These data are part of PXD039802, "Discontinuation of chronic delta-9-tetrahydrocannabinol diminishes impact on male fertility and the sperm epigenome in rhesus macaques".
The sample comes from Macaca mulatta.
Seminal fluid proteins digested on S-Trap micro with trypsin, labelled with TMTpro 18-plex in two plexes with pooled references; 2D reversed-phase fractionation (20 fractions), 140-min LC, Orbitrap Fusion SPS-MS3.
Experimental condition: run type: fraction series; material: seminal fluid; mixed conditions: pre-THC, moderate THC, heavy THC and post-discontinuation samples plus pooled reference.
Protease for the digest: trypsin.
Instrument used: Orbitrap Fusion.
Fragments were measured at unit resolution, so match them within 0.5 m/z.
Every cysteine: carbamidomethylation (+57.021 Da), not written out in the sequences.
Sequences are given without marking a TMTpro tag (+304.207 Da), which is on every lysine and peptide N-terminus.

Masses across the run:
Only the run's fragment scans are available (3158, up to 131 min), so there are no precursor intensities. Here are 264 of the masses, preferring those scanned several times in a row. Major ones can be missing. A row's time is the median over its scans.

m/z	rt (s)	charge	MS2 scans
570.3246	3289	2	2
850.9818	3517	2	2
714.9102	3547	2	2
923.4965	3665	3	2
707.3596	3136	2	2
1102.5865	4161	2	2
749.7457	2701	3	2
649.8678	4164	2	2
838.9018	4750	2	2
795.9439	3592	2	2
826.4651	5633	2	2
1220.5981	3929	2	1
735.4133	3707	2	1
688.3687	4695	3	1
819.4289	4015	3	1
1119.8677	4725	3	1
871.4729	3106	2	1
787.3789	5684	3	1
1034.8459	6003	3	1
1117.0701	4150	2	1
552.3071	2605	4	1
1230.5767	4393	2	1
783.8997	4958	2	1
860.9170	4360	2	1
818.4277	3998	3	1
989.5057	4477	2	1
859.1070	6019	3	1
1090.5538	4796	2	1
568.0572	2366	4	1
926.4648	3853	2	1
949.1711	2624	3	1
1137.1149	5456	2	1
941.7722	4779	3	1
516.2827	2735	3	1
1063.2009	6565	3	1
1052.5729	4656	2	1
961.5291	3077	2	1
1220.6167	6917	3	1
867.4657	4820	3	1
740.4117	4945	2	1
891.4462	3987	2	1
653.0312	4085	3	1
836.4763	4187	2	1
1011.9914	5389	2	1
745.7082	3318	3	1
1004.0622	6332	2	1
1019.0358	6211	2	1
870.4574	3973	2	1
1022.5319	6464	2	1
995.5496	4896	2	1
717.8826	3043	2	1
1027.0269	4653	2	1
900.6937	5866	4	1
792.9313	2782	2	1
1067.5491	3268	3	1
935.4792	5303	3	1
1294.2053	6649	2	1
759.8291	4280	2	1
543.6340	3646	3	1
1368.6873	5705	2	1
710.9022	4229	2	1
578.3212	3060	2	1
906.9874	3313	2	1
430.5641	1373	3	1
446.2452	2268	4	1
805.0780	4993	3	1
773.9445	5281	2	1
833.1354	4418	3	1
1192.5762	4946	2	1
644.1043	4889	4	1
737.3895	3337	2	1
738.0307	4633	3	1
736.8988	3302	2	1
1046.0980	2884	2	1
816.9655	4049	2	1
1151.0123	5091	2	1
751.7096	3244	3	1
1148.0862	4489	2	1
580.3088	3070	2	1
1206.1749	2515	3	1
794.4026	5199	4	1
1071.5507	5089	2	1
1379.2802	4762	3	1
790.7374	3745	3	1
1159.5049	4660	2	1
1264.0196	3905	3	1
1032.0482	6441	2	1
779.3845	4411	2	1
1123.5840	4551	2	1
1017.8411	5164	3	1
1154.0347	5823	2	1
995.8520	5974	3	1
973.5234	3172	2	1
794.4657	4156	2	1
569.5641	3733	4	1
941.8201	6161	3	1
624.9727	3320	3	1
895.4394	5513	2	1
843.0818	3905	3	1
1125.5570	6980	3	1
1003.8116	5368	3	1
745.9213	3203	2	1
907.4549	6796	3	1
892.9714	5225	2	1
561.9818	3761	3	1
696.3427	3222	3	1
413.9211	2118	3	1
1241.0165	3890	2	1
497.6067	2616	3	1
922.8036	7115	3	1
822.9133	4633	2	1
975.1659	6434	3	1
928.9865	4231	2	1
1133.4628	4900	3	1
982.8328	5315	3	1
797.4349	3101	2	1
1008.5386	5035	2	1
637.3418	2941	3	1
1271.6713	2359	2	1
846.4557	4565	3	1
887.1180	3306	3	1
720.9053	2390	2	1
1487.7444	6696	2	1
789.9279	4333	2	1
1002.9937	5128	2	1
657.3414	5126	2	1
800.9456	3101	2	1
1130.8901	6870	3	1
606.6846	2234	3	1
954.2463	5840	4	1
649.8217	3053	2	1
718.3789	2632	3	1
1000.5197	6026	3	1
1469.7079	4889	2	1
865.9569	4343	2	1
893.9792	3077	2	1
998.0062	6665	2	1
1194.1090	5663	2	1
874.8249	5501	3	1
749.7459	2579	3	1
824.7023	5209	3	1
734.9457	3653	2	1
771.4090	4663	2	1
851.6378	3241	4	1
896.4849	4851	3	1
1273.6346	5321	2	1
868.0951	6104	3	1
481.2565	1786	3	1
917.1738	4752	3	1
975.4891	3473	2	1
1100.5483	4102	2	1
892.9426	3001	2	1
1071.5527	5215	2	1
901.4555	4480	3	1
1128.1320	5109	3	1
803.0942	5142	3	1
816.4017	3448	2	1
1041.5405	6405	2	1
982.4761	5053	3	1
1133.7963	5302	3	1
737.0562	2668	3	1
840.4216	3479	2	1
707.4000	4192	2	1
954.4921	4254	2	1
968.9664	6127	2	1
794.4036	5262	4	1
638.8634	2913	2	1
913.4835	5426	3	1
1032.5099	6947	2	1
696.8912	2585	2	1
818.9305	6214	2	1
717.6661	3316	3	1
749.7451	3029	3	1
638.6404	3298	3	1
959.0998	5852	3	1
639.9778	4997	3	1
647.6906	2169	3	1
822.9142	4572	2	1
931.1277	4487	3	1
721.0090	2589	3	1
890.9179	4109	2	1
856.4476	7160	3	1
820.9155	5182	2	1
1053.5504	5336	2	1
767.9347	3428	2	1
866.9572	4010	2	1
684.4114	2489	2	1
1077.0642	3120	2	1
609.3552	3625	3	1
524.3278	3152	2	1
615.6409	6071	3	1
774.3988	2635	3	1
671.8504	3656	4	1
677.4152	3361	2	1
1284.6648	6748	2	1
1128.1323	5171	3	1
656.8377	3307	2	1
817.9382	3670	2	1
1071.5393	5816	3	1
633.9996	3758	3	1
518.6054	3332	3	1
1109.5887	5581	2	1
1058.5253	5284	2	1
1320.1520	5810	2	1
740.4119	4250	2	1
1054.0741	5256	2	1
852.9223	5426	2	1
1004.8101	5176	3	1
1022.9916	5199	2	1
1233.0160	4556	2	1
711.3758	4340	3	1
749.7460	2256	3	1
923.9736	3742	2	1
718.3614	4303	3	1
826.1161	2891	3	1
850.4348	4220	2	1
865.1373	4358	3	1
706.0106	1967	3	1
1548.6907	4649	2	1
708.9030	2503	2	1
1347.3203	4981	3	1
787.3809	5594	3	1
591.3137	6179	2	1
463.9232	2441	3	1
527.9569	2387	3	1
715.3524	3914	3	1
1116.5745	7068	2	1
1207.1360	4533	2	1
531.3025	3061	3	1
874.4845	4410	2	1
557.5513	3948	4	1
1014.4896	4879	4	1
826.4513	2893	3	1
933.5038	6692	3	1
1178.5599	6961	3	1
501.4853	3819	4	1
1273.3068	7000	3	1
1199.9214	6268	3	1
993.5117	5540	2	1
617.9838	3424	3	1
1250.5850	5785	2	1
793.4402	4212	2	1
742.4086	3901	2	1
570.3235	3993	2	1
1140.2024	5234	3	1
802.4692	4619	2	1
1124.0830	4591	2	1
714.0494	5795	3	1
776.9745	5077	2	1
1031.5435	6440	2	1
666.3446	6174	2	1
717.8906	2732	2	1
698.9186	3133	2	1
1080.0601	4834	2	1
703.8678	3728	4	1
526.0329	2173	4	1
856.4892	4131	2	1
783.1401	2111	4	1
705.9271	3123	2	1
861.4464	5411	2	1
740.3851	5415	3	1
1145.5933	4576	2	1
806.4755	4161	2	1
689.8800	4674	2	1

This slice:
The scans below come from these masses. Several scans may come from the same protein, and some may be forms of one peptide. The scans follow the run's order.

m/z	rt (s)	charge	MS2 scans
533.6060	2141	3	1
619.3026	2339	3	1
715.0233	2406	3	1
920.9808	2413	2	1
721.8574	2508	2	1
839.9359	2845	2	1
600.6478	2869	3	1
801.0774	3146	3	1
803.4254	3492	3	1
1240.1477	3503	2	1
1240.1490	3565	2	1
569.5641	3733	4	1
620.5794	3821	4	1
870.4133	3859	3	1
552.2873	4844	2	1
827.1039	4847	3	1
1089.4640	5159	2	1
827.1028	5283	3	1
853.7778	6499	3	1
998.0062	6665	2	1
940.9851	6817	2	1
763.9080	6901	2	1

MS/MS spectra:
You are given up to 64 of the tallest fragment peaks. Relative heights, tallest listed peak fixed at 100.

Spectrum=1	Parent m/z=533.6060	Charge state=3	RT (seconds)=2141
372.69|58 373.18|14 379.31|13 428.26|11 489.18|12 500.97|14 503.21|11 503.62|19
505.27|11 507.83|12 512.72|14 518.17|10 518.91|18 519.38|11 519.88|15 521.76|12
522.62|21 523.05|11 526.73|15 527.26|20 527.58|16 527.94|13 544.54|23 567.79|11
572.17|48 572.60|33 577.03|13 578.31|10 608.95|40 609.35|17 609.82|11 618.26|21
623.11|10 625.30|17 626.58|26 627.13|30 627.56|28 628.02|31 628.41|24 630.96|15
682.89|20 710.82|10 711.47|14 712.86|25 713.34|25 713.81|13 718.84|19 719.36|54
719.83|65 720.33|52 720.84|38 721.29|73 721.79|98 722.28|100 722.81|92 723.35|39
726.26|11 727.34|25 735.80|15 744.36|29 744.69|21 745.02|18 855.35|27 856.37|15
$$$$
Suggested sequence: CCTESLVNRR - leaning, 75%
Peak annotations: [(372.69, "y6++"), (544.54, "y4"), (625.30, "b2"), (726.26, "b3"), (855.35, "b4"), (856.37, "b4 M+1")]

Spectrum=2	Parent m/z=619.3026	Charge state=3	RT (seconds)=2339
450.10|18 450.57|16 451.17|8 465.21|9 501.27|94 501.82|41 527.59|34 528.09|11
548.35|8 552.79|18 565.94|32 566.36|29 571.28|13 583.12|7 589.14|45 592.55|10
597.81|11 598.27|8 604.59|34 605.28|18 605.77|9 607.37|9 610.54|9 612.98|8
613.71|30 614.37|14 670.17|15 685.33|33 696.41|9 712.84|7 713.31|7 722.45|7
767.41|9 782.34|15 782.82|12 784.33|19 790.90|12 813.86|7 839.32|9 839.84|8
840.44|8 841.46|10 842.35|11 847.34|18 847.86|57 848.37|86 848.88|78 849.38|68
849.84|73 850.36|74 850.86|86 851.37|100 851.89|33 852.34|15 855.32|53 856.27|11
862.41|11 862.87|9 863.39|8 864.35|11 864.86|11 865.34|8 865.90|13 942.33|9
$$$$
Suggested sequence: CCTESLVNRRPC - confident, 99%
Peak annotations: [(465.21, "b1"), (501.27, "y8++"), (565.94, "y9++"), (571.28, "y4-NH3"), (696.41, "y11++"), (712.84, "b9++"), (790.90, "b10++"), (855.32, "b4"), (856.27, "b4 M+1"), (942.33, "b5")]

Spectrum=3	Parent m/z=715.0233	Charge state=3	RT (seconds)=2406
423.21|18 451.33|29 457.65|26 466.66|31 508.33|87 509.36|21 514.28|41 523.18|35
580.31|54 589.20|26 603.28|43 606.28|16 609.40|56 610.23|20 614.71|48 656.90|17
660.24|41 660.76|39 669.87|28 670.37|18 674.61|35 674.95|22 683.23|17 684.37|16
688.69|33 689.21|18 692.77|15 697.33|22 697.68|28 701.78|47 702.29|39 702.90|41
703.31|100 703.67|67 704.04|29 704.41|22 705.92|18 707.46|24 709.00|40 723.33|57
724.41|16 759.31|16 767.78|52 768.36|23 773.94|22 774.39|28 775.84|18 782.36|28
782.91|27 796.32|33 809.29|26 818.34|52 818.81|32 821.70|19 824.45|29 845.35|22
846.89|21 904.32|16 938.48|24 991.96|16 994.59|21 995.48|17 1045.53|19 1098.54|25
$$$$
Suggested sequence: CN(+0.98)GHASLCNTNTGK - confident, 98%
Peak annotations: [(423.21, "b5++"), (451.33, "y1"), (466.66, "b6++"), (508.33, "y2"), (509.36, "y2 M+1"), (523.18, "b7++"), (580.31, "b2"), (603.28, "b8++"), (606.28, "y8++"), (609.40, "y3"), (610.23, "y3 M+1"), (660.24, "b9++"), (709.00, "p-H2O+++"), (723.33, "y4"), (724.41, "y4 M+1"), (767.78, "b11++"), (774.39, "b4"), (782.36, "y12++"), (818.34, "b12++"), (824.45, "y5"), (845.35, "b5"), (846.89, "b13++"), (938.48, "y6"), (1045.53, "b7"), (1098.54, "y7")]

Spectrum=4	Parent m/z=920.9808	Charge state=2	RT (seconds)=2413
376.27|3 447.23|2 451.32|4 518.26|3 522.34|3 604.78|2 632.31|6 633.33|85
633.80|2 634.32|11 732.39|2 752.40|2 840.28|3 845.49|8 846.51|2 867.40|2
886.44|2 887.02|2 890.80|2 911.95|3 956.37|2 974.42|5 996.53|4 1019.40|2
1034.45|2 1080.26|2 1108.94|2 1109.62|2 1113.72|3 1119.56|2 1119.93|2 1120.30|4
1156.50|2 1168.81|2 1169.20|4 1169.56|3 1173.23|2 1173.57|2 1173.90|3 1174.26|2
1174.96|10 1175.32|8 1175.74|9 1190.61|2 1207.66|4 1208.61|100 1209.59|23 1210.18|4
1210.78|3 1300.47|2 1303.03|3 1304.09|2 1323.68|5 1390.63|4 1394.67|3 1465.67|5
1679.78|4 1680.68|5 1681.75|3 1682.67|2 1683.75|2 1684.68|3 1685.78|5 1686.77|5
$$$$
Suggested sequence: AAADPHECYAK - confident, 99%
Peak annotations: [(376.27, "b1"), (447.23, "b2"), (451.32, "y1"), (518.26, "b3"), (522.34, "y2"), (604.78, "y7++"), (633.33, "b4"), (845.49, "y4"), (846.51, "y4 M+1"), (867.40, "b6"), (911.95, "p-H2O++"), (974.42, "y5"), (996.53, "b7"), (1156.50, "b8"), (1190.61, "y7-H2O"), (1208.61, "y7"), (1209.59, "y7 M+1"), (1323.68, "y8"), (1390.63, "b10"), (1394.67, "y9"), (1465.67, "y10")]

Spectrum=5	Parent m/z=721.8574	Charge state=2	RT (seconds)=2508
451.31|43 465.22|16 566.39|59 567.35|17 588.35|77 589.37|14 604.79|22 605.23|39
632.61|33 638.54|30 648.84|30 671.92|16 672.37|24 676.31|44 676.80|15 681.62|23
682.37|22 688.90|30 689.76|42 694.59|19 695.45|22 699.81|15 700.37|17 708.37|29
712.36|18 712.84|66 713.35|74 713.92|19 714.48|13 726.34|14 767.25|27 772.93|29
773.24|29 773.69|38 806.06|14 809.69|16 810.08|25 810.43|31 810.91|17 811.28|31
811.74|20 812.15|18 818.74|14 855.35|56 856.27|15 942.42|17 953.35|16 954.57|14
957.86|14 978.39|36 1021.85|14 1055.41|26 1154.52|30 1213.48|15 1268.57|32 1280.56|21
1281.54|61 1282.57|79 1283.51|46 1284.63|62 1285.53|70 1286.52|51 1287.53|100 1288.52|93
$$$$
Compared with scan 2, this peptide measures about 413.19 Da lighter. Shared peaks include that scan's b1, b4 and b5.
Suggested sequence: CCTESLVNR - confident, 99%
Peak annotations: [(465.22, "b1"), (588.35, "y5"), (589.37, "y5 M+1"), (700.37, "y6-NH3"), (708.37, "b3-H2O"), (712.84, "p-H2O++"), (726.34, "b3"), (855.35, "b4"), (856.27, "b4 M+1"), (942.42, "b5"), (978.39, "y8"), (1055.41, "b6"), (1154.52, "b7"), (1268.57, "b8")]

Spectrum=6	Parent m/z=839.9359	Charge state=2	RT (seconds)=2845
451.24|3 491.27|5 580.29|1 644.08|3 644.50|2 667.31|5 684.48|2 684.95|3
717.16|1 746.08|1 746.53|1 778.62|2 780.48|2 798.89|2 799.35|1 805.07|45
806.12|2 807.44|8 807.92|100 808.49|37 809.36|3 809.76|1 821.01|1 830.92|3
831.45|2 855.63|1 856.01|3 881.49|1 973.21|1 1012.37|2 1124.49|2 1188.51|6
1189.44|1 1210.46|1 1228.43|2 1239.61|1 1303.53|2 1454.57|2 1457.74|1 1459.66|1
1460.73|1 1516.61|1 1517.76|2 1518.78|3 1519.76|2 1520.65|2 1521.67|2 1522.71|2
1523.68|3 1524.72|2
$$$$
Suggested sequence: ADM(+15.99)CTLSEK - fairly confident, 90%
Peak annotations: [(451.24, "y1"), (491.27, "b2"), (580.29, "y2"), (667.31, "y3"), (830.92, "p-H2O++"), (1012.37, "b6"), (1188.51, "y7"), (1189.44, "y7 M+1"), (1228.43, "b8")]

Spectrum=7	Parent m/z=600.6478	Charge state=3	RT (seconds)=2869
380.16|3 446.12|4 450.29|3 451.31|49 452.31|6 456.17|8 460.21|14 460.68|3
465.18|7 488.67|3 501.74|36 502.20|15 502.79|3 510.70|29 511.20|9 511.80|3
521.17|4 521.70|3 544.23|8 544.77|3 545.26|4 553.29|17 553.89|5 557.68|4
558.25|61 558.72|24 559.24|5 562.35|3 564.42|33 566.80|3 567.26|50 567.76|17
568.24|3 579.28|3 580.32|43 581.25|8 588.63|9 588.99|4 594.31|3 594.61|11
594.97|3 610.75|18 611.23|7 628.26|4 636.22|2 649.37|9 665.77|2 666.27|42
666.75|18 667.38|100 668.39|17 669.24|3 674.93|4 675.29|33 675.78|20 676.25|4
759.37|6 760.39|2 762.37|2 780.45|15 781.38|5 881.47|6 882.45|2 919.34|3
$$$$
Against scan 6, this peptide measures about 121.06 Da heavier. The peaks in common include that scan's y1, y2 and y3.
Suggested sequence: HADMCTLSEK - confident, 99%
Peak annotations: [(451.31, "y1"), (452.31, "y1 M+1"), (460.21, "b5++"), (501.74, "b6-H2O++"), (510.70, "b6++"), (558.25, "b7-H2O++"), (562.35, "y2-H2O"), (567.26, "b7++"), (580.32, "y2"), (581.25, "y2 M+1"), (594.61, "p-H2O+++"), (610.75, "b8++"), (628.26, "b3"), (649.37, "y3-H2O"), (666.27, "b9-H2O++"), (667.38, "y3"), (668.39, "y3 M+1"), (675.29, "b9++"), (759.37, "b4"), (760.39, "b4 M+1"), (780.45, "y4"), (781.38, "y4 M+1"), (881.47, "y5"), (882.45, "y5 M+1"), (919.34, "b5")]

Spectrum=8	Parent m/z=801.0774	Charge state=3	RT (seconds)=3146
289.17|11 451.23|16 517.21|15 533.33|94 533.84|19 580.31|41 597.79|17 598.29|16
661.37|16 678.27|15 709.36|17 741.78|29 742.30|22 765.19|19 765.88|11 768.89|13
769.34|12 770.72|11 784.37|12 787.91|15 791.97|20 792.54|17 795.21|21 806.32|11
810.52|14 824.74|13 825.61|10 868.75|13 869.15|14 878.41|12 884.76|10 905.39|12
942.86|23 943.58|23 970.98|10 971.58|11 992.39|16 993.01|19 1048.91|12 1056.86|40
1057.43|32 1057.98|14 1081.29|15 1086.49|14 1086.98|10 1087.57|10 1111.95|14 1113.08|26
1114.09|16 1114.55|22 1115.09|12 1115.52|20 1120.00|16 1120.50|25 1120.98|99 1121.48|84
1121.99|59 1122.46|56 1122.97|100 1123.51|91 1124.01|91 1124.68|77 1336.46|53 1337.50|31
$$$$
Suggested sequence: GVKGDECQLCEVENR - confident, 99%
Peak annotations: [(289.17, "y2"), (517.21, "y4"), (533.33, "b5++"), (597.79, "b6++"), (678.27, "b7++"), (741.78, "b8++"), (795.21, "p-H2O+++"), (806.32, "y6"), (878.41, "b10++"), (942.86, "b11++"), (970.98, "y13++"), (992.39, "b12++"), (1056.86, "b13++"), (1114.55, "b14++"), (1336.46, "y10"), (1337.50, "y10 M+1")]

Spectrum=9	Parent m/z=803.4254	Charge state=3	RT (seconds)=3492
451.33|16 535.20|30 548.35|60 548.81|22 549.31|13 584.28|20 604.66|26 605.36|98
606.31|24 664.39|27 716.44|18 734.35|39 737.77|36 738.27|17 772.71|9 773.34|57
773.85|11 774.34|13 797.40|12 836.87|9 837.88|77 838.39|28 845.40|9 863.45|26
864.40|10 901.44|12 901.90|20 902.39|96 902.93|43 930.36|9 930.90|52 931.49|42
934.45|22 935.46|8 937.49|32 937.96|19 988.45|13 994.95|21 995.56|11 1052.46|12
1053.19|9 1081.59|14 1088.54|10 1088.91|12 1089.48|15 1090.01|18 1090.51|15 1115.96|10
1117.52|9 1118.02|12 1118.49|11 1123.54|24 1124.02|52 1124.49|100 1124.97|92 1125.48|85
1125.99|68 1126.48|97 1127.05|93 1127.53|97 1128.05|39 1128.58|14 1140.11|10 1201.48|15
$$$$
Suggested sequence: DDKEACFAEEGPK - confident, 99%
Peak annotations: [(451.33, "y1"), (535.20, "b2"), (548.35, "y2"), (548.81, "b4++"), (584.28, "b5++"), (605.36, "y3"), (606.31, "y3 M+1"), (664.39, "b6++"), (716.44, "y4-H2O"), (734.35, "y4"), (737.77, "b7++"), (773.34, "b8++"), (797.40, "p-H2O+++"), (837.88, "b9++"), (845.40, "y5-H2O"), (863.45, "y5"), (864.40, "y5 M+1"), (902.39, "b10++"), (930.90, "b11++"), (934.45, "y6"), (935.46, "y6 M+1"), (937.49, "y11++"), (994.95, "y12++"), (1081.59, "y7")]

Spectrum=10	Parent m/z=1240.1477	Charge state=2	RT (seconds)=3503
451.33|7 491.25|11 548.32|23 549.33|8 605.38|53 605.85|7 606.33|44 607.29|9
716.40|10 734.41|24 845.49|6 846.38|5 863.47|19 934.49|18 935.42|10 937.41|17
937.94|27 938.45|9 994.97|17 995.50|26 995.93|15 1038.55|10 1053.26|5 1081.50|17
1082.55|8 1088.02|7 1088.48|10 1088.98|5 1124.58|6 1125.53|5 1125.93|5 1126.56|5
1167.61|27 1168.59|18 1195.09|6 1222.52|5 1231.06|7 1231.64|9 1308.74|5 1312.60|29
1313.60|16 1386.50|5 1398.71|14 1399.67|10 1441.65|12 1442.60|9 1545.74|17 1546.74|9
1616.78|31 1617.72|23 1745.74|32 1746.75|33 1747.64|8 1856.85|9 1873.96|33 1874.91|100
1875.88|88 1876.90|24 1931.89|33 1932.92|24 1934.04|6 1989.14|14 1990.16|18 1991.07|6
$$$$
Against scan 9, this peptide measures about 71.03 Da heavier. Recurring here: that scan's y1, y2, y3, y4, y5, y6, y7 and y11++.
Suggested sequence: ADDKEACFAEEGPK - confident, 99%
Peak annotations: [(451.33, "y1"), (491.25, "b2"), (548.32, "y2"), (549.33, "y2 M+1"), (605.38, "y3"), (716.40, "y4-H2O"), (734.41, "y4"), (845.49, "y5-H2O"), (863.47, "y5"), (934.49, "y6"), (935.42, "y6 M+1"), (937.41, "y11++"), (995.50, "y12++"), (1038.55, "b4"), (1081.50, "y7"), (1082.55, "y7 M+1"), (1167.61, "b5"), (1168.59, "b5 M+1"), (1231.06, "p-H2O++"), (1312.60, "y9"), (1313.60, "y9 M+1"), (1398.71, "b7"), (1399.67, "b7 M+1"), (1441.65, "y10"), (1442.60, "y10 M+1"), (1545.74, "b8"), (1546.74, "b8 M+1"), (1616.78, "b9"), (1617.72, "b9 M+1"), (1745.74, "b10"), (1746.75, "b10 M+1"), (1856.85, "b11-H2O"), (1873.96, "y11"), (1874.91, "b11"), (1875.88, "b11 M+1"), (1931.89, "b12"), (1932.92, "b12 M+1"), (1989.14, "y12"), (1990.16, "y12 M+1")]

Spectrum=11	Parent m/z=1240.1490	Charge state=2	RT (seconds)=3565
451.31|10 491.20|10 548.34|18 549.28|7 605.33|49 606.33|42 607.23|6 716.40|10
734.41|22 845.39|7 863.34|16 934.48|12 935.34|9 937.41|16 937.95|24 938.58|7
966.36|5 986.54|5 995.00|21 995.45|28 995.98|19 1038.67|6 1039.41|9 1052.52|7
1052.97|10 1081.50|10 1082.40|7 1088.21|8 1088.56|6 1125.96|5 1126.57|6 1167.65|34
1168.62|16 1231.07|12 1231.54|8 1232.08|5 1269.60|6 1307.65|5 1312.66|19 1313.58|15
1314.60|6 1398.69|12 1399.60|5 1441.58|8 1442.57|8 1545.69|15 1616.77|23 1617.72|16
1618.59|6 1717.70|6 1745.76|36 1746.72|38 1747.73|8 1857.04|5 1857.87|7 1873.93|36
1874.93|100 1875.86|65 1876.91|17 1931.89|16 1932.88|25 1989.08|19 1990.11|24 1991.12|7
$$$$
Same precursor as scan 10. Shared peaks include that scan's y6, y7, y9, y10, y11, y11++, y12 and y12++.
Suggested sequence: ADDKEACFAEEGPK - confident, 99%
Peak annotations: [(451.31, "y1"), (491.20, "b2"), (548.34, "y2"), (549.28, "y2 M+1"), (605.33, "y3"), (716.40, "y4-H2O"), (734.41, "y4"), (845.39, "y5-H2O"), (863.34, "y5"), (934.48, "y6"), (935.34, "y6 M+1"), (937.41, "y11++"), (966.36, "b12++"), (995.45, "y12++"), (1038.67, "b4"), (1052.97, "y13++"), (1081.50, "y7"), (1082.40, "y7 M+1"), (1167.65, "b5"), (1168.62, "b5 M+1"), (1231.07, "p-H2O++"), (1312.66, "y9"), (1313.58, "y9 M+1"), (1398.69, "b7"), (1399.60, "b7 M+1"), (1441.58, "y10"), (1442.57, "y10 M+1"), (1545.69, "b8"), (1616.77, "b9"), (1617.72, "b9 M+1"), (1745.76, "b10"), (1746.72, "b10 M+1"), (1857.87, "b11-NH3"), (1873.93, "y11"), (1874.93, "b11"), (1875.86, "b11 M+1"), (1931.89, "b12"), (1989.08, "y12"), (1990.11, "y12 M+1")]

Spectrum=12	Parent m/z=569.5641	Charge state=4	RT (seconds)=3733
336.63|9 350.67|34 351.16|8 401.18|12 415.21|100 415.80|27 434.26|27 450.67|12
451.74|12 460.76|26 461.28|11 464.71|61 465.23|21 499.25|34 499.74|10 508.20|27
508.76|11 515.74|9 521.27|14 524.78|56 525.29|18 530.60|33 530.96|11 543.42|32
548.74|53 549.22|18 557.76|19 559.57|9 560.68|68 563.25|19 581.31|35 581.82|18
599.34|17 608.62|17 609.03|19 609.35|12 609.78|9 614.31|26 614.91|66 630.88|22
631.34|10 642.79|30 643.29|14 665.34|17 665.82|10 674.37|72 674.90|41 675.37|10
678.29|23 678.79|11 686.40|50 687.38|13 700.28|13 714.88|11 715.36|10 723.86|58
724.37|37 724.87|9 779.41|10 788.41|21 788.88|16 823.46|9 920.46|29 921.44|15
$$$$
Suggested sequence: EEHEVSVLGAPHSTILPR - confident, 99%
Peak annotations: [(350.67, "b3++ or y10+++"), (415.21, "b4++"), (434.26, "b1"), (464.71, "b5++"), (508.20, "b6++"), (524.78, "y10++"), (557.76, "b7++"), (563.25, "b2"), (581.31, "y11++"), (599.34, "y5"), (630.88, "y12++"), (642.79, "b9++"), (674.37, "y13++"), (678.29, "b10++"), (686.40, "y6"), (687.38, "y6 M+1"), (700.28, "b3"), (723.86, "y14++"), (788.41, "y15++"), (823.46, "y7"), (920.46, "y8")]

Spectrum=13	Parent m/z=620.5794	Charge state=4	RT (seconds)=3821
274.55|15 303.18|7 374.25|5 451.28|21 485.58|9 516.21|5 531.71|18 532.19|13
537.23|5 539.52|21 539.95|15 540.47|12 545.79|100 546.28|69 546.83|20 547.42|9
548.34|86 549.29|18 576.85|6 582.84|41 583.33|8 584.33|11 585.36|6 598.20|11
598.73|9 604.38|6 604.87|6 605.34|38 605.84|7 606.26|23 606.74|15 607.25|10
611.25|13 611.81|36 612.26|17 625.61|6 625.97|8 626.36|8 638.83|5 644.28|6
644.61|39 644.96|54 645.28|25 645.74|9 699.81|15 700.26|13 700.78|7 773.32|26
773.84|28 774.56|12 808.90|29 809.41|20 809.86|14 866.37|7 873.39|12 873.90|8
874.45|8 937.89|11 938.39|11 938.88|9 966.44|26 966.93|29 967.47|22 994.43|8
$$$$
The same neutral mass as scan 11, in a different charge state, but 4 min later. The peaks in common include scan 11's y1, y2 and y3.
Suggested sequence: ADDKEACFAEEGPK - confident, 99%
Peak annotations: [(303.18, "y3++"), (451.28, "y1"), (548.34, "y2"), (549.29, "y2 M+1"), (584.33, "b5++"), (605.34, "y3"), (625.61, "y11+++"), (699.81, "b7++"), (773.84, "b8++"), (808.90, "b9++"), (873.39, "b10++"), (938.39, "b11++"), (966.93, "b12++")]

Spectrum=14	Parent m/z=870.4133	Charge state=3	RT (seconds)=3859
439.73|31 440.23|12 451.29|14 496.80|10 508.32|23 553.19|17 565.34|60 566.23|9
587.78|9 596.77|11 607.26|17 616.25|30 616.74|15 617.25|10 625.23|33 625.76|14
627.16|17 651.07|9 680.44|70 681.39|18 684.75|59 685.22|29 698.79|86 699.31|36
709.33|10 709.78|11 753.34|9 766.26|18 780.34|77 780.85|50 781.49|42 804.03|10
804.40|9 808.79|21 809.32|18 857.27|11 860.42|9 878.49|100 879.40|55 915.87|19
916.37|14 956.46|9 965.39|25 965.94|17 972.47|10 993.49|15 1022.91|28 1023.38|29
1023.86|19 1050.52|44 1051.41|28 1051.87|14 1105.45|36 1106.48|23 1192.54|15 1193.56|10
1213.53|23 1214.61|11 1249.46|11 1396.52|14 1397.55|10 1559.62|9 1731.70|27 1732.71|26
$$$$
Suggested sequence: HCETCISGFYGDPTN(+0.98)GGK - confident, 99%
Peak annotations: [(439.73, "y6++"), (451.29, "y1"), (496.80, "b5++"), (508.32, "y2"), (553.19, "b6++"), (565.34, "y3"), (566.23, "y3 M+1"), (596.77, "b7++"), (607.26, "y9++"), (625.23, "b8++"), (680.44, "y4"), (681.39, "y4 M+1"), (698.79, "b9++"), (709.78, "y11++"), (753.34, "y12++"), (780.34, "b10++"), (804.40, "a4"), (808.79, "b11++"), (860.42, "y6-H2O"), (878.49, "y6"), (879.40, "y6 M+1"), (956.46, "b14-H2O++"), (965.39, "b14++"), (993.49, "y7"), (1023.38, "b15++"), (1050.52, "y8"), (1051.87, "b16++"), (1105.45, "b6"), (1106.48, "b6 M+1"), (1192.54, "b7"), (1193.56, "b7 M+1"), (1213.53, "y9"), (1214.61, "y9 M+1"), (1249.46, "b8"), (1396.52, "b9"), (1397.55, "b9 M+1"), (1559.62, "b10"), (1731.70, "b12"), (1732.71, "b12 M+1")]

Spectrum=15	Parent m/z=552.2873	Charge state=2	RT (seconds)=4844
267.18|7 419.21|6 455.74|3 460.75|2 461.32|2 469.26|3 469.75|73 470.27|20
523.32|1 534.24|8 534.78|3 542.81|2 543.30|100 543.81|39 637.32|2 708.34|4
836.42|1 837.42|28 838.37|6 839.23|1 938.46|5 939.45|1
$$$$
Suggested sequence: AFNAETF - confident, 99%
Peak annotations: [(267.18, "y2"), (523.32, "b2"), (543.30, "p-H2O++"), (637.32, "b3"), (708.34, "b4"), (837.42, "b5"), (838.37, "b5 M+1"), (938.46, "b6"), (939.45, "b6 M+1")]

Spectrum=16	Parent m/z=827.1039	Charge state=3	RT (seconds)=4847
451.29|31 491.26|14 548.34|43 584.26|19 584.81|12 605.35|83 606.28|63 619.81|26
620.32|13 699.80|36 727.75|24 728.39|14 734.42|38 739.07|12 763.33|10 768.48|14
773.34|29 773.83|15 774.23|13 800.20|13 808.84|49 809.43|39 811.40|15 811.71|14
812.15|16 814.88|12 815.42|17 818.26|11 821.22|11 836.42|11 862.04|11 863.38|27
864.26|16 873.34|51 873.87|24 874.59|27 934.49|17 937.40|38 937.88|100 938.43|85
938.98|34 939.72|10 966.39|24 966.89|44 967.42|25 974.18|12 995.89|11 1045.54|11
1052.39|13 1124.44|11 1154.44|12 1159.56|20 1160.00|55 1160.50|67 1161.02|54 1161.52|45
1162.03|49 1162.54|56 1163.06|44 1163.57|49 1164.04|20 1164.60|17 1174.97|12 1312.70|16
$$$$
Same neutral mass as scan 13, at another charge, but 17 min later. Recurring here: scan 13's b8++, b9++, b10++, b11++, b12++, y1, y2 and y3.
Suggested sequence: ADDKEACFAEEGPK - confident, 99%
Peak annotations: [(451.29, "y1"), (491.26, "b2"), (548.34, "y2"), (584.26, "b5++"), (605.35, "y3"), (619.81, "b6++"), (699.80, "b7++"), (734.42, "y4"), (773.34, "b8++"), (808.84, "b9++"), (821.22, "p-H2O+++"), (863.38, "y5"), (864.26, "y5 M+1"), (873.34, "b10++"), (934.49, "y6"), (937.40, "y11++"), (938.43, "b11++"), (966.89, "b12++"), (1052.39, "y13++"), (1312.70, "y9")]

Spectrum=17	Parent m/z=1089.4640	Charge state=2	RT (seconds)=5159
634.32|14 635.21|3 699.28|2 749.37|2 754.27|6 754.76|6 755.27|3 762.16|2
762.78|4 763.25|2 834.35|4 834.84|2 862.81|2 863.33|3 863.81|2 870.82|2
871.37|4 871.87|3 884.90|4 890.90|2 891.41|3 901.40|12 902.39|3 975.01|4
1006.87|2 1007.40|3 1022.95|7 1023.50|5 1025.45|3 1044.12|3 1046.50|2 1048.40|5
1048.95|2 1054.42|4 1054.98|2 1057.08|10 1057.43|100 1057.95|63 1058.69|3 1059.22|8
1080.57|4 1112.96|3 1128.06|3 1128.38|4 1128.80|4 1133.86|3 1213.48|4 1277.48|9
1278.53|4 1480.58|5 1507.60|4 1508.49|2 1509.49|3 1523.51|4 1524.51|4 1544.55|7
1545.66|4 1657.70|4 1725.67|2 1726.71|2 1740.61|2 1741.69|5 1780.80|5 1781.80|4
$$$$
Suggested sequence: CFSSDFM(+15.99)AYDIACDR - fairly confident, 90%
Peak annotations: [(634.32, "y5"), (635.21, "y5 M+1"), (699.28, "b3"), (749.37, "y6"), (901.40, "b5"), (902.39, "b5 M+1"), (1048.40, "b6"), (1080.57, "p-H2O++"), (1277.48, "y10"), (1278.53, "y10 M+1"), (1544.55, "b10"), (1545.66, "b10 M+1"), (1657.70, "b11")]

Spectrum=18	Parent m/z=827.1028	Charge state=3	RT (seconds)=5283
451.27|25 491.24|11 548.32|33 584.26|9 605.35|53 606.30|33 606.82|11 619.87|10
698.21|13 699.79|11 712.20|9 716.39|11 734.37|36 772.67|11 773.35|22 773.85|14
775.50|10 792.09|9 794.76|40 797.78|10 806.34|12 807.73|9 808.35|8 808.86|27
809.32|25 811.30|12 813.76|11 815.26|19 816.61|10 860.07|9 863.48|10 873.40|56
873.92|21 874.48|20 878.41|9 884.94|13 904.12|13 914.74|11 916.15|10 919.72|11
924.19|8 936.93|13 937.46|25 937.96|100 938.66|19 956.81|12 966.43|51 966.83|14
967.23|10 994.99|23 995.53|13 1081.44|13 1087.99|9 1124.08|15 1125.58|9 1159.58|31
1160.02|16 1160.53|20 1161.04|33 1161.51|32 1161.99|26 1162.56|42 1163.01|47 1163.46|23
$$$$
The same neutral mass as scan 13, at another charge, but 24 min later. Recurring here: scan 13's b5++, b7++, b8++, b9++, b10++, y1, y2 and y3.
Suggested sequence: ADDKEACFAEEGPK - confident, 99%
Peak annotations: [(451.27, "y1"), (491.24, "b2"), (548.32, "y2"), (584.26, "b5++"), (605.35, "y3"), (699.79, "b7++"), (716.39, "y4-H2O"), (734.37, "y4"), (773.35, "b8++"), (808.86, "b9++"), (863.48, "y5"), (873.40, "b10++"), (937.46, "y11++"), (966.43, "b12++"), (994.99, "y12++")]

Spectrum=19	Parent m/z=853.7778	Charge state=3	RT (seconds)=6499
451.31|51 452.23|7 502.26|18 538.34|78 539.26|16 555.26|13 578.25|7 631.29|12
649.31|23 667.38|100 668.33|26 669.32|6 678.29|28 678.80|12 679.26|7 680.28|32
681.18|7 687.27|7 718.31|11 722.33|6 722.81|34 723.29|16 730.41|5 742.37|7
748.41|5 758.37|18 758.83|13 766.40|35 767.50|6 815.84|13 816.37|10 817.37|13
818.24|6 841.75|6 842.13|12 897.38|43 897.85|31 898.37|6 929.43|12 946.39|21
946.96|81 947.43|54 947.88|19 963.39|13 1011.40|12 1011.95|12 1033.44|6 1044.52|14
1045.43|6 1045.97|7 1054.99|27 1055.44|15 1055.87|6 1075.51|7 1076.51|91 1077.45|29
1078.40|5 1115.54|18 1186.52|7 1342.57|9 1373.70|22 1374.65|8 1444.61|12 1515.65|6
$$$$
Suggested sequence: DEMPADLPSLAADYVESK - confident, 99%
Peak annotations: [(451.31, "y1"), (452.23, "y1 M+1"), (538.34, "y2"), (539.26, "y2 M+1"), (631.29, "b9++"), (649.31, "y3-H2O"), (667.38, "y3"), (668.33, "y3 M+1"), (678.29, "b10-H2O++"), (680.28, "b3"), (681.18, "b3 M+1"), (687.27, "b10++"), (722.81, "b11++"), (742.37, "y11++"), (748.41, "y4-H2O"), (758.37, "b12++"), (766.40, "y4"), (767.50, "y4 M+1"), (815.84, "b13++"), (897.38, "b14++"), (929.43, "y5"), (946.96, "b15++"), (963.39, "b6"), (1011.95, "b16++"), (1044.52, "y6"), (1045.43, "y6 M+1"), (1045.97, "b17-H2O++"), (1054.99, "b17++"), (1076.51, "b7"), (1077.45, "b7 M+1"), (1115.54, "y7"), (1186.52, "y8"), (1373.70, "b10"), (1374.65, "b10 M+1"), (1444.61, "b11"), (1515.65, "b12")]

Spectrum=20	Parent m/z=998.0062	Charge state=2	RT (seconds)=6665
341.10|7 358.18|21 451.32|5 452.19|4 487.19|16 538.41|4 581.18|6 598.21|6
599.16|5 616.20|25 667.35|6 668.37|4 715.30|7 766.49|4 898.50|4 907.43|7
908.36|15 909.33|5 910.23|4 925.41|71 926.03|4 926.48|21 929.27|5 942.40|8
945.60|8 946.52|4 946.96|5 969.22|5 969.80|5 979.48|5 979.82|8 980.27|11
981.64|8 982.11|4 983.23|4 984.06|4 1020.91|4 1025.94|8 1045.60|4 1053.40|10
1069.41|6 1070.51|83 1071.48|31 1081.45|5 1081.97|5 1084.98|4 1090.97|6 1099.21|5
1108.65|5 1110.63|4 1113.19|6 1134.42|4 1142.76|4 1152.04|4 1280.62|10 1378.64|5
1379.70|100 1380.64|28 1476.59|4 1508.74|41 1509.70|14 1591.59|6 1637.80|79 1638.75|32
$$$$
Suggested sequence: VFDEFQPLVEEPQN - confident, 99%
Peak annotations: [(341.10, "y3-NH3"), (358.18, "y3"), (487.19, "y4"), (598.21, "y5-H2O"), (616.20, "y5"), (715.30, "y6"), (907.43, "y8-H2O"), (908.36, "y8-NH3"), (909.33, "y8-NH3 M+1"), (925.41, "y8"), (942.40, "b5"), (1053.40, "y9 or b6-NH3"), (1070.51, "b6"), (1071.48, "b6 M+1"), (1280.62, "b8"), (1379.70, "b9"), (1380.64, "b9 M+1"), (1508.74, "b10"), (1509.70, "b10 M+1"), (1591.59, "y13"), (1637.80, "b11"), (1638.75, "b11 M+1")]

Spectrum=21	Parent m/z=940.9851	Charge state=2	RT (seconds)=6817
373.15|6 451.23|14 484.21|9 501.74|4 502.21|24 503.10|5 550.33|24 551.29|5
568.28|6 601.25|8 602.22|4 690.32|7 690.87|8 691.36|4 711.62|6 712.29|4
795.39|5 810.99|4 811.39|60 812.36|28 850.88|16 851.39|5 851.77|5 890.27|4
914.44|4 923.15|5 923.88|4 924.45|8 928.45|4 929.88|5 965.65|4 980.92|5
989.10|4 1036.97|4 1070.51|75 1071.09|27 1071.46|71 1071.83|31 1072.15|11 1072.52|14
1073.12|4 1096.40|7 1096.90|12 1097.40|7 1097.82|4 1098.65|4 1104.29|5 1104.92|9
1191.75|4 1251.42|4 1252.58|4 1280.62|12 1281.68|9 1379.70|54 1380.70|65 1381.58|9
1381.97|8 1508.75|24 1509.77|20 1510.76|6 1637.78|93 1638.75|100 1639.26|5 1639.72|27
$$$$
Relative to scan 20, the neutral mass is about 114.04 Da lighter. The peaks in common include scan 20's b6, b8, b9, b10 and b11. Moved by the same mass: that scan's y4 to 373.15 (y3 here), y5 to 502.21 (y4 here), y6 to 601.25 (y5 here), y8 to 811.39 (y7 here).
Suggested sequence: VFDEFQPLVEEPQ - confident, 99%
Peak annotations: [(373.15, "y3"), (484.21, "y4-H2O"), (502.21, "y4"), (503.10, "y4 M+1"), (551.29, "b2"), (601.25, "y5"), (602.22, "y5 M+1"), (795.39, "b4"), (811.39, "y7"), (812.36, "y7 M+1"), (914.44, "a5"), (924.45, "b5-H2O"), (1070.51, "b6"), (1280.62, "b8"), (1281.68, "b8 M+1"), (1379.70, "b9"), (1508.75, "b10"), (1509.77, "b10 M+1"), (1637.78, "b11"), (1638.75, "b11 M+1")]

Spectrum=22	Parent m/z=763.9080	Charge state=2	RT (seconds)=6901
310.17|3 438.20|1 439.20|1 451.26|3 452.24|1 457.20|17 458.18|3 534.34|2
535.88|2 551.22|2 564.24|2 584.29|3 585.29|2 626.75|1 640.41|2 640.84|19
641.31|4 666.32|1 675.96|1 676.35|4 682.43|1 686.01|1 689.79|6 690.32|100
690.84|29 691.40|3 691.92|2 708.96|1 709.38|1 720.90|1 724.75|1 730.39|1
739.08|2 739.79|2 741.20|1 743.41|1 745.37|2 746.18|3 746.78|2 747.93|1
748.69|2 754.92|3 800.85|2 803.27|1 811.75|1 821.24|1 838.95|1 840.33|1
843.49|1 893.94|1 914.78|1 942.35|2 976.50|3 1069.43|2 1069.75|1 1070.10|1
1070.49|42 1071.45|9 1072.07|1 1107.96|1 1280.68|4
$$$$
Compared with scan 21, this peptide measures about 354.15 Da lighter. Recurring here: scan 21's b6 and b8. Shifted by that mass: that scan's y7 to 457.20 (y4 here).
Suggested sequence: VFDEFQPLVE - confident, 99%
Peak annotations: [(457.20, "y4"), (458.18, "y4 M+1"), (754.92, "p-H2O++"), (942.35, "b5"), (976.50, "y8"), (1070.49, "b6"), (1071.45, "b6 M+1"), (1280.68, "b8")]

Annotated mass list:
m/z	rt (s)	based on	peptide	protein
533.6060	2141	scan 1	CCTESLVNRR (uncertain)	ALB, if the peptide is right
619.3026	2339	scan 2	CCTESLVNRRPC	ALB
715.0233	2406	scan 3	CN(+0.98)GHASLCNTNTGK	ATRN
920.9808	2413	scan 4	AAADPHECYAK	ALB
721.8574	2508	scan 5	CCTESLVNR	ALB
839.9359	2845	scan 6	ADM(+15.99)CTLSEK	ALB
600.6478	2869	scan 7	HADMCTLSEK	ALB
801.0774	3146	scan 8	GVKGDECQLCEVENR	ATRN
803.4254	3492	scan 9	DDKEACFAEEGPK	ALB
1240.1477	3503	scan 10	ADDKEACFAEEGPK	ALB
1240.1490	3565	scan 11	ADDKEACFAEEGPK	ALB
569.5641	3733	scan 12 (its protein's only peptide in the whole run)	EEHEVSVLGAPHSTILPR	Interferon induced transmembrane protein 3 (A0A5F7ZFV2) (rests on one peptide)
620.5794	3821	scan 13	ADDKEACFAEEGPK	ALB
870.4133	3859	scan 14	HCETCISGFYGDPTN(+0.98)GGK	ATRN
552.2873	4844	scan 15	AFNAETF	ALB
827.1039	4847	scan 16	ADDKEACFAEEGPK	ALB
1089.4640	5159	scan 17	CFSSDFM(+15.99)AYDIACDR	ATRN
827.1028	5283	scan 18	ADDKEACFAEEGPK	ALB
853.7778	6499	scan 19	DEMPADLPSLAADYVESK	ALB
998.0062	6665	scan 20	VFDEFQPLVEEPQN	ALB
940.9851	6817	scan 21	VFDEFQPLVEEPQ	ALB
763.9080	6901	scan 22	VFDEFQPLVE	ALB

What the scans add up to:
- Scans 2, 4, 5, 6, 7, 9, 10, 11, 13, 15, 16, 18, 19, 20, 21 and 22: 12 peptides of Albumin (ALB, Q28522). These scans cover residues 312-329, 378-402, 492-503, 517-523, 526-535 and 577-590 of its 600 residues. Scan 1 may belong here too.
- Scans 3, 8, 14 and 17: 4 peptides of Attractin (ATRN, F6X837). These scans cover residues 586-600, 1089-1106, 1112-1125 and 1132-1146 of its 1430 residues.